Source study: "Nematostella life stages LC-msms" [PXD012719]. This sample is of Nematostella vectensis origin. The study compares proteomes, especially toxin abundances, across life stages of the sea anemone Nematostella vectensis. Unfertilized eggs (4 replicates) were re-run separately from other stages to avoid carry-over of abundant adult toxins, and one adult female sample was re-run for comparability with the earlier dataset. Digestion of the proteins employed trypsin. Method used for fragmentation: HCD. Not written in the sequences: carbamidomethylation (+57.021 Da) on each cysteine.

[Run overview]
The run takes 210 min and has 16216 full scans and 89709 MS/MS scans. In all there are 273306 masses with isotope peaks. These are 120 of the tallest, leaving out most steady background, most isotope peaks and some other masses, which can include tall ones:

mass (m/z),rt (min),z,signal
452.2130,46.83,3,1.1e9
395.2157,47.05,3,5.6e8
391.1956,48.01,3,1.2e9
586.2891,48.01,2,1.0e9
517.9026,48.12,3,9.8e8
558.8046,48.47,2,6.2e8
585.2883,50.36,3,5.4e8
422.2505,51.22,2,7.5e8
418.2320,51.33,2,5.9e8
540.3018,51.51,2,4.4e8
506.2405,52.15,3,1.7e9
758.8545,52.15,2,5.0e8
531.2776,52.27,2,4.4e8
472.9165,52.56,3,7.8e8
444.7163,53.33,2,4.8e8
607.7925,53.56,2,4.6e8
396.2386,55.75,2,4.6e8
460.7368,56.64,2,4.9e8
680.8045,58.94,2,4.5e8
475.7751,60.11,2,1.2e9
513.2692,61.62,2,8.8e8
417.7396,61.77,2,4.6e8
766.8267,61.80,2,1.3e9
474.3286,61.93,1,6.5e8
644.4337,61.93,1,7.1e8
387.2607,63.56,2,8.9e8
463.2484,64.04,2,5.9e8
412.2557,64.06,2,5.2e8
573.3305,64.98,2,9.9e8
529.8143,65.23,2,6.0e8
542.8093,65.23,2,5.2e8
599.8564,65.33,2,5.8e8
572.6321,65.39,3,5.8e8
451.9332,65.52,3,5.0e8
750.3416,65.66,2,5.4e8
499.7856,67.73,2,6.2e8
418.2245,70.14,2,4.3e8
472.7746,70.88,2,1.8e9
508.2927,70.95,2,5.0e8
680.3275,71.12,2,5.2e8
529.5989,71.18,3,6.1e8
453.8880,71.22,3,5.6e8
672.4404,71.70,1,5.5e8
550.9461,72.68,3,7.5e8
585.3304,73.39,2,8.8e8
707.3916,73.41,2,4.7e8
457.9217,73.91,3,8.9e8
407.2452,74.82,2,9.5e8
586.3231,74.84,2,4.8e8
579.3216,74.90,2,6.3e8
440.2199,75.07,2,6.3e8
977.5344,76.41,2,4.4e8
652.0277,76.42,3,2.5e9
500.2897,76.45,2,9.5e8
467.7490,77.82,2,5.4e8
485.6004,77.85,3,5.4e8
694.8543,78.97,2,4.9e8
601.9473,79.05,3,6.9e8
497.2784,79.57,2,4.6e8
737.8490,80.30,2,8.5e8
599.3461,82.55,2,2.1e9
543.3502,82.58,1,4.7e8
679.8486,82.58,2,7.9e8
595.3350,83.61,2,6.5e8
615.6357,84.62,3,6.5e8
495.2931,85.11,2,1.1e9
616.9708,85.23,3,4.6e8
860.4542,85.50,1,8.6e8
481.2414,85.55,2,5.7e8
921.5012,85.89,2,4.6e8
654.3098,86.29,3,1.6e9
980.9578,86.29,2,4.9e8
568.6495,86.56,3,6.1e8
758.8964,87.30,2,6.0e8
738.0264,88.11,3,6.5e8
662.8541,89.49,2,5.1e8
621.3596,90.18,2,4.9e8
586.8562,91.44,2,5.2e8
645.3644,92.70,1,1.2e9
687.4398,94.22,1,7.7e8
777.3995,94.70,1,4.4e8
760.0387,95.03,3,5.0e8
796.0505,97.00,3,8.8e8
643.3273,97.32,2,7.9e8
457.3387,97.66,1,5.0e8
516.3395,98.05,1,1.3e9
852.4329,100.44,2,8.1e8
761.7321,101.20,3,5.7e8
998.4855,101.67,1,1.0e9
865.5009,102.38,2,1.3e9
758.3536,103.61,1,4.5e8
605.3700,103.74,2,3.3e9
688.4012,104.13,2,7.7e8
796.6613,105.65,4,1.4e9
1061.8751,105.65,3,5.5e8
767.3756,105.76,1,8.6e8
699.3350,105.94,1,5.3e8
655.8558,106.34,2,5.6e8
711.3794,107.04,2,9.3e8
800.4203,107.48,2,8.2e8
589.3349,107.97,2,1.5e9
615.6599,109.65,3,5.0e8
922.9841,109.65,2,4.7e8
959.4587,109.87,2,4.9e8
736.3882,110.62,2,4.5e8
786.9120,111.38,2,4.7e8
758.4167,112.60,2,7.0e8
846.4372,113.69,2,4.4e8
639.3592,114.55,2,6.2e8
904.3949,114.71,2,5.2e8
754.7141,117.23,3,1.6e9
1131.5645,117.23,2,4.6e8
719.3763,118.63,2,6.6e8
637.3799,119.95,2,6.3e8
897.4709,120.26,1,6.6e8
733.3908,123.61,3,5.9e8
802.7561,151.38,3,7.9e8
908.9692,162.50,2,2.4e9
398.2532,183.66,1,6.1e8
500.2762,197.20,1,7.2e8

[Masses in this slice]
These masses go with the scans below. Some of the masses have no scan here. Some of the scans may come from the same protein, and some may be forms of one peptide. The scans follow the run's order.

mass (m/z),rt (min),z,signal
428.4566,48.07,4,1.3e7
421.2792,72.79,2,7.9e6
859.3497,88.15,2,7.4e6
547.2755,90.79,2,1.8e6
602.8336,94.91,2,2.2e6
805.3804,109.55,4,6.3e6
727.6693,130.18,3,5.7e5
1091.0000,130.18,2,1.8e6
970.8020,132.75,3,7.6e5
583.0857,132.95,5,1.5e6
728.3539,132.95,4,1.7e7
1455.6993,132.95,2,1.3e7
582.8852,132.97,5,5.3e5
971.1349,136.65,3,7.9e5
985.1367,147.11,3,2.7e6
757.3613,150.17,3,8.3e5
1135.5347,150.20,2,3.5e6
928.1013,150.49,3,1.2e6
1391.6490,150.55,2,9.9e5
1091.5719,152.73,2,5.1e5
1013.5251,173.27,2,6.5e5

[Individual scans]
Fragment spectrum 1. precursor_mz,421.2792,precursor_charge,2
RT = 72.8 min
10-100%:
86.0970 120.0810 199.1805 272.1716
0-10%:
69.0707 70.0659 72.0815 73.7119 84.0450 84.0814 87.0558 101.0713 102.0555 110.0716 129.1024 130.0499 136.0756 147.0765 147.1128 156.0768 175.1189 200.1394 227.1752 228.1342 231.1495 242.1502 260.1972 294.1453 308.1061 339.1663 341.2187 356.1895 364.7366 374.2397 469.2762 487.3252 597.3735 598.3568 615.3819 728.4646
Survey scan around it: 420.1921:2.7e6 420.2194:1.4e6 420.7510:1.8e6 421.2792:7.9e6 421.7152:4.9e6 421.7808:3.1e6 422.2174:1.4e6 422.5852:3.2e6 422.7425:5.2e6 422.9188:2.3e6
Call: ILQLNLK
Confidence: firm
Ion assignments:
84.0450 immonium Q-NH3
84.0814 immonium K-NH3
86.0970 immonium L/I
87.0558 immonium N
101.0713 immonium Q
129.1024 y1-H2O
147.1128 y1
199.1805 a2
200.1394 LN-CO internal
227.1752 b2
228.1342 LN internal
242.1502 LQ internal
260.1972 y2
341.2187 LNL internal
364.7366 y6²⁺
374.2397 y3
469.2762 LQLN internal
487.3252 y4
598.3568 y5-NH3
615.3819 y5
728.4646 y6

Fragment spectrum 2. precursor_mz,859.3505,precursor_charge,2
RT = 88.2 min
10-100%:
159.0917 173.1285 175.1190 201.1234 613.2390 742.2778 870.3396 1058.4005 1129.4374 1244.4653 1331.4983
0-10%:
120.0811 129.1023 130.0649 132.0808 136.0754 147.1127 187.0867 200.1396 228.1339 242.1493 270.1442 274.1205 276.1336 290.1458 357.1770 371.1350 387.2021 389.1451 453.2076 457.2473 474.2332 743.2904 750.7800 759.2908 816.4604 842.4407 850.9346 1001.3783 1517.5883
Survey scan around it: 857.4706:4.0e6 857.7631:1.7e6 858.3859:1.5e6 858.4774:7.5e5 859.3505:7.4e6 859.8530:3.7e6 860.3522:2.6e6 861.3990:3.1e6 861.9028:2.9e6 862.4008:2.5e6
Call: SLWSDAGMQECYDR
Confidence: firm
Ion assignments:
136.0754 immonium Y
159.0917 immonium W
173.1285 a2
175.1190 y1
201.1234 b2
274.1205 WS internal
290.1458 y2
371.1350 WSD-H2O internal
387.2021 b3
389.1451 WSD internal
453.2076 y3
474.2332 b4
613.2390 y4
742.2778 y5
750.7800 y12-NH3²⁺
759.2908 y12²⁺
870.3396 y6
1001.3783 y7
1058.4005 y8
1129.4374 y9
1244.4653 y10
1331.4983 y11
1517.5883 y12

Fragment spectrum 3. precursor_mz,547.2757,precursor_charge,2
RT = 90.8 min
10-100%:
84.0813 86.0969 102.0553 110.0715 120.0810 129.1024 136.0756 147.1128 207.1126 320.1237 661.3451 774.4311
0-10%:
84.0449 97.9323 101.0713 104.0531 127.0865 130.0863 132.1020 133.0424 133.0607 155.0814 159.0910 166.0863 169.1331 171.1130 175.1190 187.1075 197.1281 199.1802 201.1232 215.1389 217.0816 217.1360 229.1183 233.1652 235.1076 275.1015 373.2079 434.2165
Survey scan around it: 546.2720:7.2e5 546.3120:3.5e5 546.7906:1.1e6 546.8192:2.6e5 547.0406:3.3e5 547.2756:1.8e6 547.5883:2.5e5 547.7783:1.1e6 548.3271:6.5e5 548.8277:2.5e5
Call: DGFILNMQR
Confidence: firm
Ion assignments:
84.0449 immonium Q-NH3
86.0969 immonium L/I
101.0713 immonium Q
104.0531 immonium M
120.0810 immonium F
175.1190 y1
320.1237 b3
434.2165 y3
661.3451 y5
774.4311 y6

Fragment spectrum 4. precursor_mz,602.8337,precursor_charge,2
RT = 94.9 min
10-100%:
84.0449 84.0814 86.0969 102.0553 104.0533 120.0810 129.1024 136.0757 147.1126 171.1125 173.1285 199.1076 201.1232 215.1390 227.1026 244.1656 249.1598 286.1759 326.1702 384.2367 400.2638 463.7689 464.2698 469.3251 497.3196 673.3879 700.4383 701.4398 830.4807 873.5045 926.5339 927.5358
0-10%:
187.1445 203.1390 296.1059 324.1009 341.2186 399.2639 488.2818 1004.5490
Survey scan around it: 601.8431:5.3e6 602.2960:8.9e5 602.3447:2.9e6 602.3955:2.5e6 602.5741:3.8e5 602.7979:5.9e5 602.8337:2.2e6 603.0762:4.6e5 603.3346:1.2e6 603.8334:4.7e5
Call: SLMSLIQSTPK
Confidence: firm
Ion assignments:
84.0449 immonium Q-NH3
84.0814 immonium K-NH3
86.0969 immonium L/I
104.0533 immonium M
129.1024 y1-H2O
147.1126 y1
173.1285 a2
201.1232 b2
244.1656 y2
673.3879 y6
873.5045 y8
1004.5490 y9

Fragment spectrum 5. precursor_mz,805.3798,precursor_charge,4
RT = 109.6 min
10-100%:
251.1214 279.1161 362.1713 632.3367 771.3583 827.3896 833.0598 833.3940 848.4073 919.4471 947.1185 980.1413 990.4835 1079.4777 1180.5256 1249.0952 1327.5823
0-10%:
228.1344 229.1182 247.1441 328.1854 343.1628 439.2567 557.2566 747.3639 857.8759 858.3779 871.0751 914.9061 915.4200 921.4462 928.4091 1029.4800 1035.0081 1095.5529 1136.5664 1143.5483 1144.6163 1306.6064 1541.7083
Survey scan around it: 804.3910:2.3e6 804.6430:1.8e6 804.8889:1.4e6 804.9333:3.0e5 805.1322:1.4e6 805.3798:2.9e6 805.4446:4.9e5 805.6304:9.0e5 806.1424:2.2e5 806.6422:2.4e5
Call: MFVDLNPDTDKIIYSHFTCATDTENIR selected as M+2
Confidence: fair
Other candidates: MFVDLN[+0.9840]PDTDKIIYSHFTCATDTENIR selected as M+1 (speculative)
Ion assignments, taking the likeliest candidate:
228.1344 LN internal
229.1182 DL internal
247.1441 FV internal
251.1214 a2
279.1161 b2
328.1854 VDL internal
343.1628 DLN internal
362.1713 FVD internal
557.2566 PDTDK internal
632.3367 y5
747.3639 y6
833.0598 y21³⁺
833.3940 y21³⁺ M+1
848.4073 y7
857.8759 y14²⁺
858.3779 y14²⁺ M+1
871.0751 y22³⁺
919.4471 y8
947.1185 y24³⁺
980.1413 y25³⁺
1035.0081 y17²⁺
1079.4777 y9
1180.5256 y10
1249.0952 y21²⁺
1327.5823 y11

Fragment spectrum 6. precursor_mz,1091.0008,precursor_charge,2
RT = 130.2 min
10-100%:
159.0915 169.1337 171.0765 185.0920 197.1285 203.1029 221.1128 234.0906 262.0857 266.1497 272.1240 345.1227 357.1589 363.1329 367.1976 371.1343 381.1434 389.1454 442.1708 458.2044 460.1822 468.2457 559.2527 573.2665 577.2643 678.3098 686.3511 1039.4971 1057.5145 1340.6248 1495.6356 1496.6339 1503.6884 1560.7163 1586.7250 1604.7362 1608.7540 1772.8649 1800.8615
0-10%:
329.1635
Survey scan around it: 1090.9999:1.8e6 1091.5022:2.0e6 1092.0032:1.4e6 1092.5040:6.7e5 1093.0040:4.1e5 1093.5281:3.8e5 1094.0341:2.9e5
Call: DSWAILFSHPADYTPVCTT
Confidence: firm
Ion assignments:
159.0915 immonium W
169.1337 PV-CO internal
197.1285 PV internal
203.1029 y2-H2O
221.1128 y2
234.0906 CT-CO internal
262.0857 CT internal
357.1589 PVC internal
363.1329 y3-H2O
371.1343 b3-H2O
381.1434 y3
389.1454 b3
442.1708 b4-H2O
458.2044 TPVC internal
460.1822 b4
559.2527 y5-H2O
573.2665 b5
577.2643 y5
678.3098 y6
686.3511 b6
1039.4971 b9-H2O
1057.5145 b9
1340.6248 b12
1503.6884 b13
1586.7250 b14-H2O
1604.7362 b14
1772.8649 a16
1800.8615 b16

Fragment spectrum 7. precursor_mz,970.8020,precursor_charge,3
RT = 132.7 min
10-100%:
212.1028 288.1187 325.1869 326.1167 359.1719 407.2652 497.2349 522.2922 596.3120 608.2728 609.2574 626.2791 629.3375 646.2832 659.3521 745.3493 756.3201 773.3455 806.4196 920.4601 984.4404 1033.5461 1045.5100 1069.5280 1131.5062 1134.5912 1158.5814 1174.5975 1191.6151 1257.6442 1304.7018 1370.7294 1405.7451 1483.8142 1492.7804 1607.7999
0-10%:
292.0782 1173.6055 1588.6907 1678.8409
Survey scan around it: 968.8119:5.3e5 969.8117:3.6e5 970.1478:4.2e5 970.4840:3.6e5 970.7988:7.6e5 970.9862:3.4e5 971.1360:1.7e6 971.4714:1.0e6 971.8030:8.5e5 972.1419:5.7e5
Call: PNLGDEFPNFTADSTIGTINFHDFIK
Confidence: firm
Ion assignments:
212.1028 b2
288.1187 TAD internal
325.1869 b3
359.1719 FPN internal
407.2652 y3
497.2349 b5
522.2922 y4
596.3120 y10²⁺
608.2728 b6-H2O
609.2574 b6-NH3
626.2791 b6
646.2832 PNFTAD internal
659.3521 y5
745.3493 a7
756.3201 b7-NH3
773.3455 b7
806.4196 y6
920.4601 y7
984.4404 b9
1033.5461 y8
1069.5280 y19²⁺
1131.5062 b10
1134.5912 y9
1173.6055 y10-H2O
1174.5975 y10-NH3
1191.6151 y10
1304.7018 y11
1405.7451 y12
1492.7804 y13
1588.6907 b15-H2O
1607.7999 y14
1678.8409 y15

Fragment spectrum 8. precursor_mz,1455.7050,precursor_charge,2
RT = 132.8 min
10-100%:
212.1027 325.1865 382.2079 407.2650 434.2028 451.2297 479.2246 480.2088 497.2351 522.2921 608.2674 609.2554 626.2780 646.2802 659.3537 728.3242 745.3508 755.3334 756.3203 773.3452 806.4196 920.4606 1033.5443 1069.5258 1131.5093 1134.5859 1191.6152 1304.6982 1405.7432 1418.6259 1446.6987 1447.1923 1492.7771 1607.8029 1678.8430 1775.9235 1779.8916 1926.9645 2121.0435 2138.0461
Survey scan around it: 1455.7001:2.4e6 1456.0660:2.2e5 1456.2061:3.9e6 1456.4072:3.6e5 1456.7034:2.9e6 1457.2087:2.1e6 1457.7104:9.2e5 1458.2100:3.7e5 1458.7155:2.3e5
Same neutral mass as scan 7, in a different charge state and at about the same time. The peaks in common include scan 7's y9, y10, y11, y12, y13, y14, y15 and y19²⁺.
Call: PNLGDEFPNFTADSTIGTINFHDFIK
Confidence: firm
Ion assignments:
212.1027 b2
325.1865 b3
382.2079 b4
407.2650 y3
434.2028 NFTA internal
479.2246 b5-H2O
480.2088 b5-NH3
497.2351 b5
522.2921 y4
608.2674 b6-H2O
609.2554 b6-NH3
626.2780 b6
646.2802 PNFTAD internal
659.3537 y5
745.3508 a7
755.3334 b7-H2O
756.3203 b7-NH3
773.3452 b7
806.4196 y6
920.4606 y7
1033.5443 y8
1069.5258 y19²⁺
1131.5093 b10
1134.5859 y9
1191.6152 y10
1304.6982 y11
1405.7432 y12
1418.6259 b13
1446.6987 p-H2O²⁺
1447.1923 p-NH3²⁺
1492.7771 y13
1607.8029 y14
1678.8430 y15
1779.8916 y16
1926.9645 y17
2121.0435 y19-NH3
2138.0461 y19

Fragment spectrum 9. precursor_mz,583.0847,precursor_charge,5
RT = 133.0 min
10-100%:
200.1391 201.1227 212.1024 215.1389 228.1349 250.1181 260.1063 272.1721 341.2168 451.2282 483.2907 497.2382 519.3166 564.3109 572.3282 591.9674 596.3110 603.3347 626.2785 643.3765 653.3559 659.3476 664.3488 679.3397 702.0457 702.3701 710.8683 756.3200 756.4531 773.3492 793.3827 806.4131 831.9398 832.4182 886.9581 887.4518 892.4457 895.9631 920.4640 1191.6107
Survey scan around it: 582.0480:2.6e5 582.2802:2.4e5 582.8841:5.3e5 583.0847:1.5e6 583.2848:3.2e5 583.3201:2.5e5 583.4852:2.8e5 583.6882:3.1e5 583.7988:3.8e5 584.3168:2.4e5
Call: PNLGDEFPNFTADSTIGTINFHDFIK selected as M+1
Confidence: good
Ion assignments:
212.1024 b2
497.2382 b5
596.3110 y10²⁺
626.2785 b6
659.3476 y5
756.3200 b7-NH3
773.3492 b7
806.4131 y6
920.4640 y7
1191.6107 y10

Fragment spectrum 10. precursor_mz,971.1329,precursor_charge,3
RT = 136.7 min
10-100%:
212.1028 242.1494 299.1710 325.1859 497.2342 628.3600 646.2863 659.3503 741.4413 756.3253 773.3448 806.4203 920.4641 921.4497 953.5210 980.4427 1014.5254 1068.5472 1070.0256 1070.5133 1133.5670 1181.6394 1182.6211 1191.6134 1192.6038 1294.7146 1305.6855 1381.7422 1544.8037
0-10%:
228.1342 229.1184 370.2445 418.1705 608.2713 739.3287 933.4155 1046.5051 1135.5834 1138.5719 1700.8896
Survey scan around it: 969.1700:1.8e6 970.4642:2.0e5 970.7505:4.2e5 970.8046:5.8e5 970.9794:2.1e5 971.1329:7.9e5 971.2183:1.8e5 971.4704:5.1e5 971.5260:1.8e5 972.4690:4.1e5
Compared with scan 8, the neutral mass is about 0.98 Da heavier. The peaks in common include scan 8's b2, b3, b5, b7, y5 and y6. Moved by the same mass, divided by the ion's charge: scan 8's y7 to 921.4497, y9 to 1135.5834, y10 to 1192.6038, y11 to 1305.6855, y19²⁺ to 1070.0256.
Call: PNLGDEFPNFTADSTIGTIN[+0.9840]FHDFIK
Confidence: good
Ion assignments:
212.1028 b2
325.1859 b3
497.2342 b5
608.2713 b6-H2O
646.2863 PNFTAD internal
659.3503 y5
756.3253 b7-NH3
773.3448 b7
806.4203 y6
921.4497 y7
1070.0256 y19²⁺
1135.5834 y9
1192.6038 y10
1305.6855 y11

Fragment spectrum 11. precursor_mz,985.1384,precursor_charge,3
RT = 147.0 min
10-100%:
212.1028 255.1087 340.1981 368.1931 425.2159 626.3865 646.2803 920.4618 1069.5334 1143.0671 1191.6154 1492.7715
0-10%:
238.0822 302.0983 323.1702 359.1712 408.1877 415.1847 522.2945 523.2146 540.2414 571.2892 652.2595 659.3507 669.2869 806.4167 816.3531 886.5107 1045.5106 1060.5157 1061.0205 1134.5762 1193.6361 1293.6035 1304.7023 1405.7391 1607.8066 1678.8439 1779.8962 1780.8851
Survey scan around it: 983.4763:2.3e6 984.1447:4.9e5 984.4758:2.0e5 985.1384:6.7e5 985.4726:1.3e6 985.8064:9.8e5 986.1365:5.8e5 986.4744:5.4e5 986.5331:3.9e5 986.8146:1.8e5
Compared with scan 8, the neutral mass is about 43.00 Da heavier. The peaks in common include that scan's y10, y11, y12, y13, y14, y15, y16 and y19²⁺. Moved by the same mass: that scan's b3 to 368.1931, b4 to 425.2159, b5 to 540.2414, b6 to 669.2869, b7 to 816.3531.
Call: [+43.0058]-PNLGDEFPNFTADSTIGTINFHDFIK
Confidence: good
Ion assignments:
212.1028 PN internal
238.0822 b2-NH3
255.1087 b2
302.0983 GDE internal
340.1981 a3
359.1712 FPN internal
368.1931 b3
408.1877 b4-NH3
415.1847 LGDE internal
425.2159 b4
522.2945 y4
523.2146 b5-NH3
540.2414 b5
646.2803 PNFTAD internal
652.2595 b6-NH3
659.3507 y5
669.2869 b6
806.4167 y6
816.3531 b7
920.4618 y7
1060.5157 y19-H2O²⁺
1061.0205 y19-NH3²⁺
1069.5334 y19²⁺
1143.0671 y20²⁺
1191.6154 y10
1293.6035 y23²⁺
1304.7023 y11
1405.7391 y12
1492.7715 y13
1607.8066 y14
1678.8439 y15
1779.8962 y16
1780.8851 y16 M+1

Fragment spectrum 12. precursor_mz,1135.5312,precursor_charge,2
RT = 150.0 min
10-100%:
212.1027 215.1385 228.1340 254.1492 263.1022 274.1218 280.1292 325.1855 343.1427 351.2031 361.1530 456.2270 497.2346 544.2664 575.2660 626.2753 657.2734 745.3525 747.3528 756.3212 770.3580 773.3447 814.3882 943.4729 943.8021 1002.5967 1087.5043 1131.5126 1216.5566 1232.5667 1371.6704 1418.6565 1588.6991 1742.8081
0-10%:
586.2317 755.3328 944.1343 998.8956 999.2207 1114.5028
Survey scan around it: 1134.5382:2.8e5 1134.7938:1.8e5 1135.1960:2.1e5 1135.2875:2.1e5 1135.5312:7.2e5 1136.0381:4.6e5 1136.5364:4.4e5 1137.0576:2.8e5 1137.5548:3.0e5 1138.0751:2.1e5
Against scan 7, the neutral mass is about 640.34 Da lighter. Recurring here: scan 7's b2, b3, b5, b6, b7 and b10. Moved by the same mass: scan 7's y7 to 280.1292 (y2 here).
Call: PNLGDEFPNFTADSTIGTINF
Confidence: good
Ion assignments:
212.1027 b2
263.1022 y2-NH3
280.1292 y2
325.1855 b3
497.2346 b5
626.2753 b6
745.3525 a7
755.3328 b7-H2O
756.3212 b7-NH3
773.3447 b7
1131.5126 b10
1232.5667 b11
1588.6991 b15-H2O

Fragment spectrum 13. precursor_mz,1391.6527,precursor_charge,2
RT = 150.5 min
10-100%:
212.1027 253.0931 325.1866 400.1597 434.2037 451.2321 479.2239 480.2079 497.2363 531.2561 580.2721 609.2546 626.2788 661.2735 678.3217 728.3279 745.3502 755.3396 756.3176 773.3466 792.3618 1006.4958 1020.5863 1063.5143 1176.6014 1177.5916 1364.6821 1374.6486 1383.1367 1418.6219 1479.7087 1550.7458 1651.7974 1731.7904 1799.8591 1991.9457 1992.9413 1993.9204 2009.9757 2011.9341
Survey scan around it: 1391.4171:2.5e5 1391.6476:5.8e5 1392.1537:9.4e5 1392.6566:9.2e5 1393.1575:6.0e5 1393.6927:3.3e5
Against scan 7, the neutral mass is about 128.09 Da lighter. Shared peaks include that scan's b2, b3, b5, b6 and b7. Moved by the same mass: scan 7's y5 to 531.2561 (y4 here), y6 to 678.3217 (y5 here), y7 to 792.3618 (y6 here), y9 to 1006.4958 (y8 here), y10 to 1063.5143 (y9 here).
Call: PNLGDEFPNFTADSTIGTINFHDFI
Confidence: firm
Ion assignments:
212.1027 b2
253.0931 HD internal
325.1866 b3
400.1597 FHD internal
434.2037 NFTA internal
479.2239 b5-H2O
480.2079 b5-NH3
497.2363 b5
531.2561 y4
609.2546 b6-NH3
626.2788 b6
678.3217 y5
745.3502 a7
755.3396 b7-H2O
756.3176 b7-NH3
773.3466 b7
792.3618 y6
1006.4958 y8
1063.5143 y9
1176.6014 y10
1364.6821 y12
1383.1367 p-NH3²⁺
1418.6219 b13
1479.7087 y13
1550.7458 y14
1651.7974 y15
1991.9457 y18-H2O
1992.9413 y18-NH3
2009.9757 y18

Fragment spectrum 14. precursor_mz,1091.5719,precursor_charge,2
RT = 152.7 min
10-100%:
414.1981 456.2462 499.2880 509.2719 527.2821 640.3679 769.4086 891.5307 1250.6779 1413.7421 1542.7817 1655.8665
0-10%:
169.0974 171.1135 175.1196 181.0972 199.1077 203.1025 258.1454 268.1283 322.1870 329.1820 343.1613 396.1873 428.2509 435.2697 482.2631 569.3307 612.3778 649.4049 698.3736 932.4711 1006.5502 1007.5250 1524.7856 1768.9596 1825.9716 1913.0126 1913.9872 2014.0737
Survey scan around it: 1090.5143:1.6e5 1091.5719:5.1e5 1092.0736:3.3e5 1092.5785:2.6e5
Call: APTSGIIEYPFDLETIIFR
Confidence: firm
Ion assignments:
169.0974 b2
171.1135 GI internal
175.1196 y1
181.0972 PT-H2O internal
199.1077 PT internal
258.1454 SGI internal
322.1870 y2
343.1613 PTSG internal
396.1873 b5-H2O
414.1981 b5
435.2697 y3
456.2462 PTSGI internal
499.2880 a6
509.2719 b6-H2O
527.2821 b6
569.3307 PTSGII internal
640.3679 b7
649.4049 y5
698.3736 y11-H2O²⁺
769.4086 b8
891.5307 y7
932.4711 b9
1006.5502 y8
1007.5250 y17²⁺
1250.6779 y10
1413.7421 y11
1524.7856 y12-H2O
1542.7817 y12
1655.8665 y13
1768.9596 y14
1825.9716 y15
1913.0126 y16

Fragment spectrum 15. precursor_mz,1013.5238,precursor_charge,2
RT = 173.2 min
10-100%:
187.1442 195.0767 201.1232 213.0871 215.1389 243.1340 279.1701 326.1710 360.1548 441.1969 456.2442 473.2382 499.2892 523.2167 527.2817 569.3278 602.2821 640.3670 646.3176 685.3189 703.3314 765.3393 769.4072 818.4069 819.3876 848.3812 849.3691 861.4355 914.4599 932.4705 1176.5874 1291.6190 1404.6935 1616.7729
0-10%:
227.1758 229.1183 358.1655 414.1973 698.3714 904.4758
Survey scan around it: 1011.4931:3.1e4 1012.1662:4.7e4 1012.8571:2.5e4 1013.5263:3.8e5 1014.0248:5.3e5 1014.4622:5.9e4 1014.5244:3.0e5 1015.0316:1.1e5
Against scan 14, the neutral mass is about 156.10 Da lighter. The peaks in common include scan 14's b5, b6, b7, b8 and b9. Shifted by that mass: that scan's y3 to 279.1701 (y2 here).
Call: APTSGIIEYPFDLETIIF
Confidence: firm
Ion assignments:
187.1442 TI-CO internal
201.1232 DL-CO internal
215.1389 TI internal
227.1758 II internal
229.1183 DL internal
243.1340 IE internal
279.1701 y2
360.1548 PFD internal
414.1973 b5
456.2442 PTSGI internal
473.2382 PFDL internal
499.2892 a6
523.2167 YPFD internal
527.2817 b6
569.3278 PTSGII internal
602.2821 PFDLE internal
640.3670 b7
703.3314 PFDLET internal
769.4072 b8
904.4758 a9
914.4599 b9-H2O
932.4705 b9
1176.5874 b11
1291.6190 b12
1404.6935 b13
1616.7729 b15-H2O

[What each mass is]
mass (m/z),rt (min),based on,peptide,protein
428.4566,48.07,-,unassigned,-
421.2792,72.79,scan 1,ILQLNLK,Guanine nucleotide-binding protein subunit alpha (A7S470)
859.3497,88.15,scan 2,SLWSDAGMQECYDR,Guanine nucleotide-binding protein subunit alpha (A7S470)
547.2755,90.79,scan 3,DGFILNMQR,Lipase (A7SVU2)
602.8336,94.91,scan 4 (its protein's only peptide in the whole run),SLMSLIQSTPK,Endothelin-converting enzyme 1 (A7S9L3) (rests on one peptide)
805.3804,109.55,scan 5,MFVDLNPDTDKIIYSHFTCATDTENIR selected as M+2 (uncertain),Guanine nucleotide-binding protein subunit alpha (A7S470)
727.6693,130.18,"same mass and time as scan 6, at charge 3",DSWAILFSHPADYTPVCTT,Thioredoxin domain-containing protein (A7RMT9)
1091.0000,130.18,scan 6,DSWAILFSHPADYTPVCTT,Thioredoxin domain-containing protein (A7RMT9)
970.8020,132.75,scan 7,PNLGDEFPNFTADSTIGTINFHDFIK,Thioredoxin domain-containing protein (A7RMT9)
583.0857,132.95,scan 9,PNLGDEFPNFTADSTIGTINFHDFIK selected as M+1,Thioredoxin domain-containing protein (A7RMT9)
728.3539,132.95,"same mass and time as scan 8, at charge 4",PNLGDEFPNFTADSTIGTINFHDFIK,Thioredoxin domain-containing protein (A7RMT9)
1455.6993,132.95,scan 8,PNLGDEFPNFTADSTIGTINFHDFIK,Thioredoxin domain-containing protein (A7RMT9)
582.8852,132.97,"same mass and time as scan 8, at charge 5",PNLGDEFPNFTADSTIGTINFHDFIK,Thioredoxin domain-containing protein (A7RMT9)
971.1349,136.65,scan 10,PNLGDEFPNFTADSTIGTIN[+0.9840]FHDFIK,Thioredoxin domain-containing protein (A7RMT9)
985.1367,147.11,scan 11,[+43.0058]-PNLGDEFPNFTADSTIGTINFHDFIK,Thioredoxin domain-containing protein (A7RMT9)
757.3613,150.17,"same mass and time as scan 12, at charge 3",PNLGDEFPNFTADSTIGTINF,Thioredoxin domain-containing protein (A7RMT9)
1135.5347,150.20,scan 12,PNLGDEFPNFTADSTIGTINF,Thioredoxin domain-containing protein (A7RMT9)
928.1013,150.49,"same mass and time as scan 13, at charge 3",PNLGDEFPNFTADSTIGTINFHDFI,Thioredoxin domain-containing protein (A7RMT9)
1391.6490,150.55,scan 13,PNLGDEFPNFTADSTIGTINFHDFI,Thioredoxin domain-containing protein (A7RMT9)
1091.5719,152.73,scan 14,APTSGIIEYPFDLETIIFR,Guanine nucleotide-binding protein subunit alpha (A7S470)
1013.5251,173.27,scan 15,APTSGIIEYPFDLETIIF,Guanine nucleotide-binding protein subunit alpha (A7S470)

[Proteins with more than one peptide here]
- Scans 1, 2, 5, 14 and 15: 5 peptides of Guanine nucleotide-binding protein subunit alpha (NEMVEDRAFT_v1g242737, A7S470). These scans cover residues 128-141, 178-196, 306-332 and 342-348 of its 353 residues.
- Scans 6, 7, 8, 9, 10, 11, 12 and 13: 4 peptides of Thioredoxin domain-containing protein (NEMVEDRAFT_v1g234225, A7RMT9). These scans cover residues 2-46 of its 224 residues.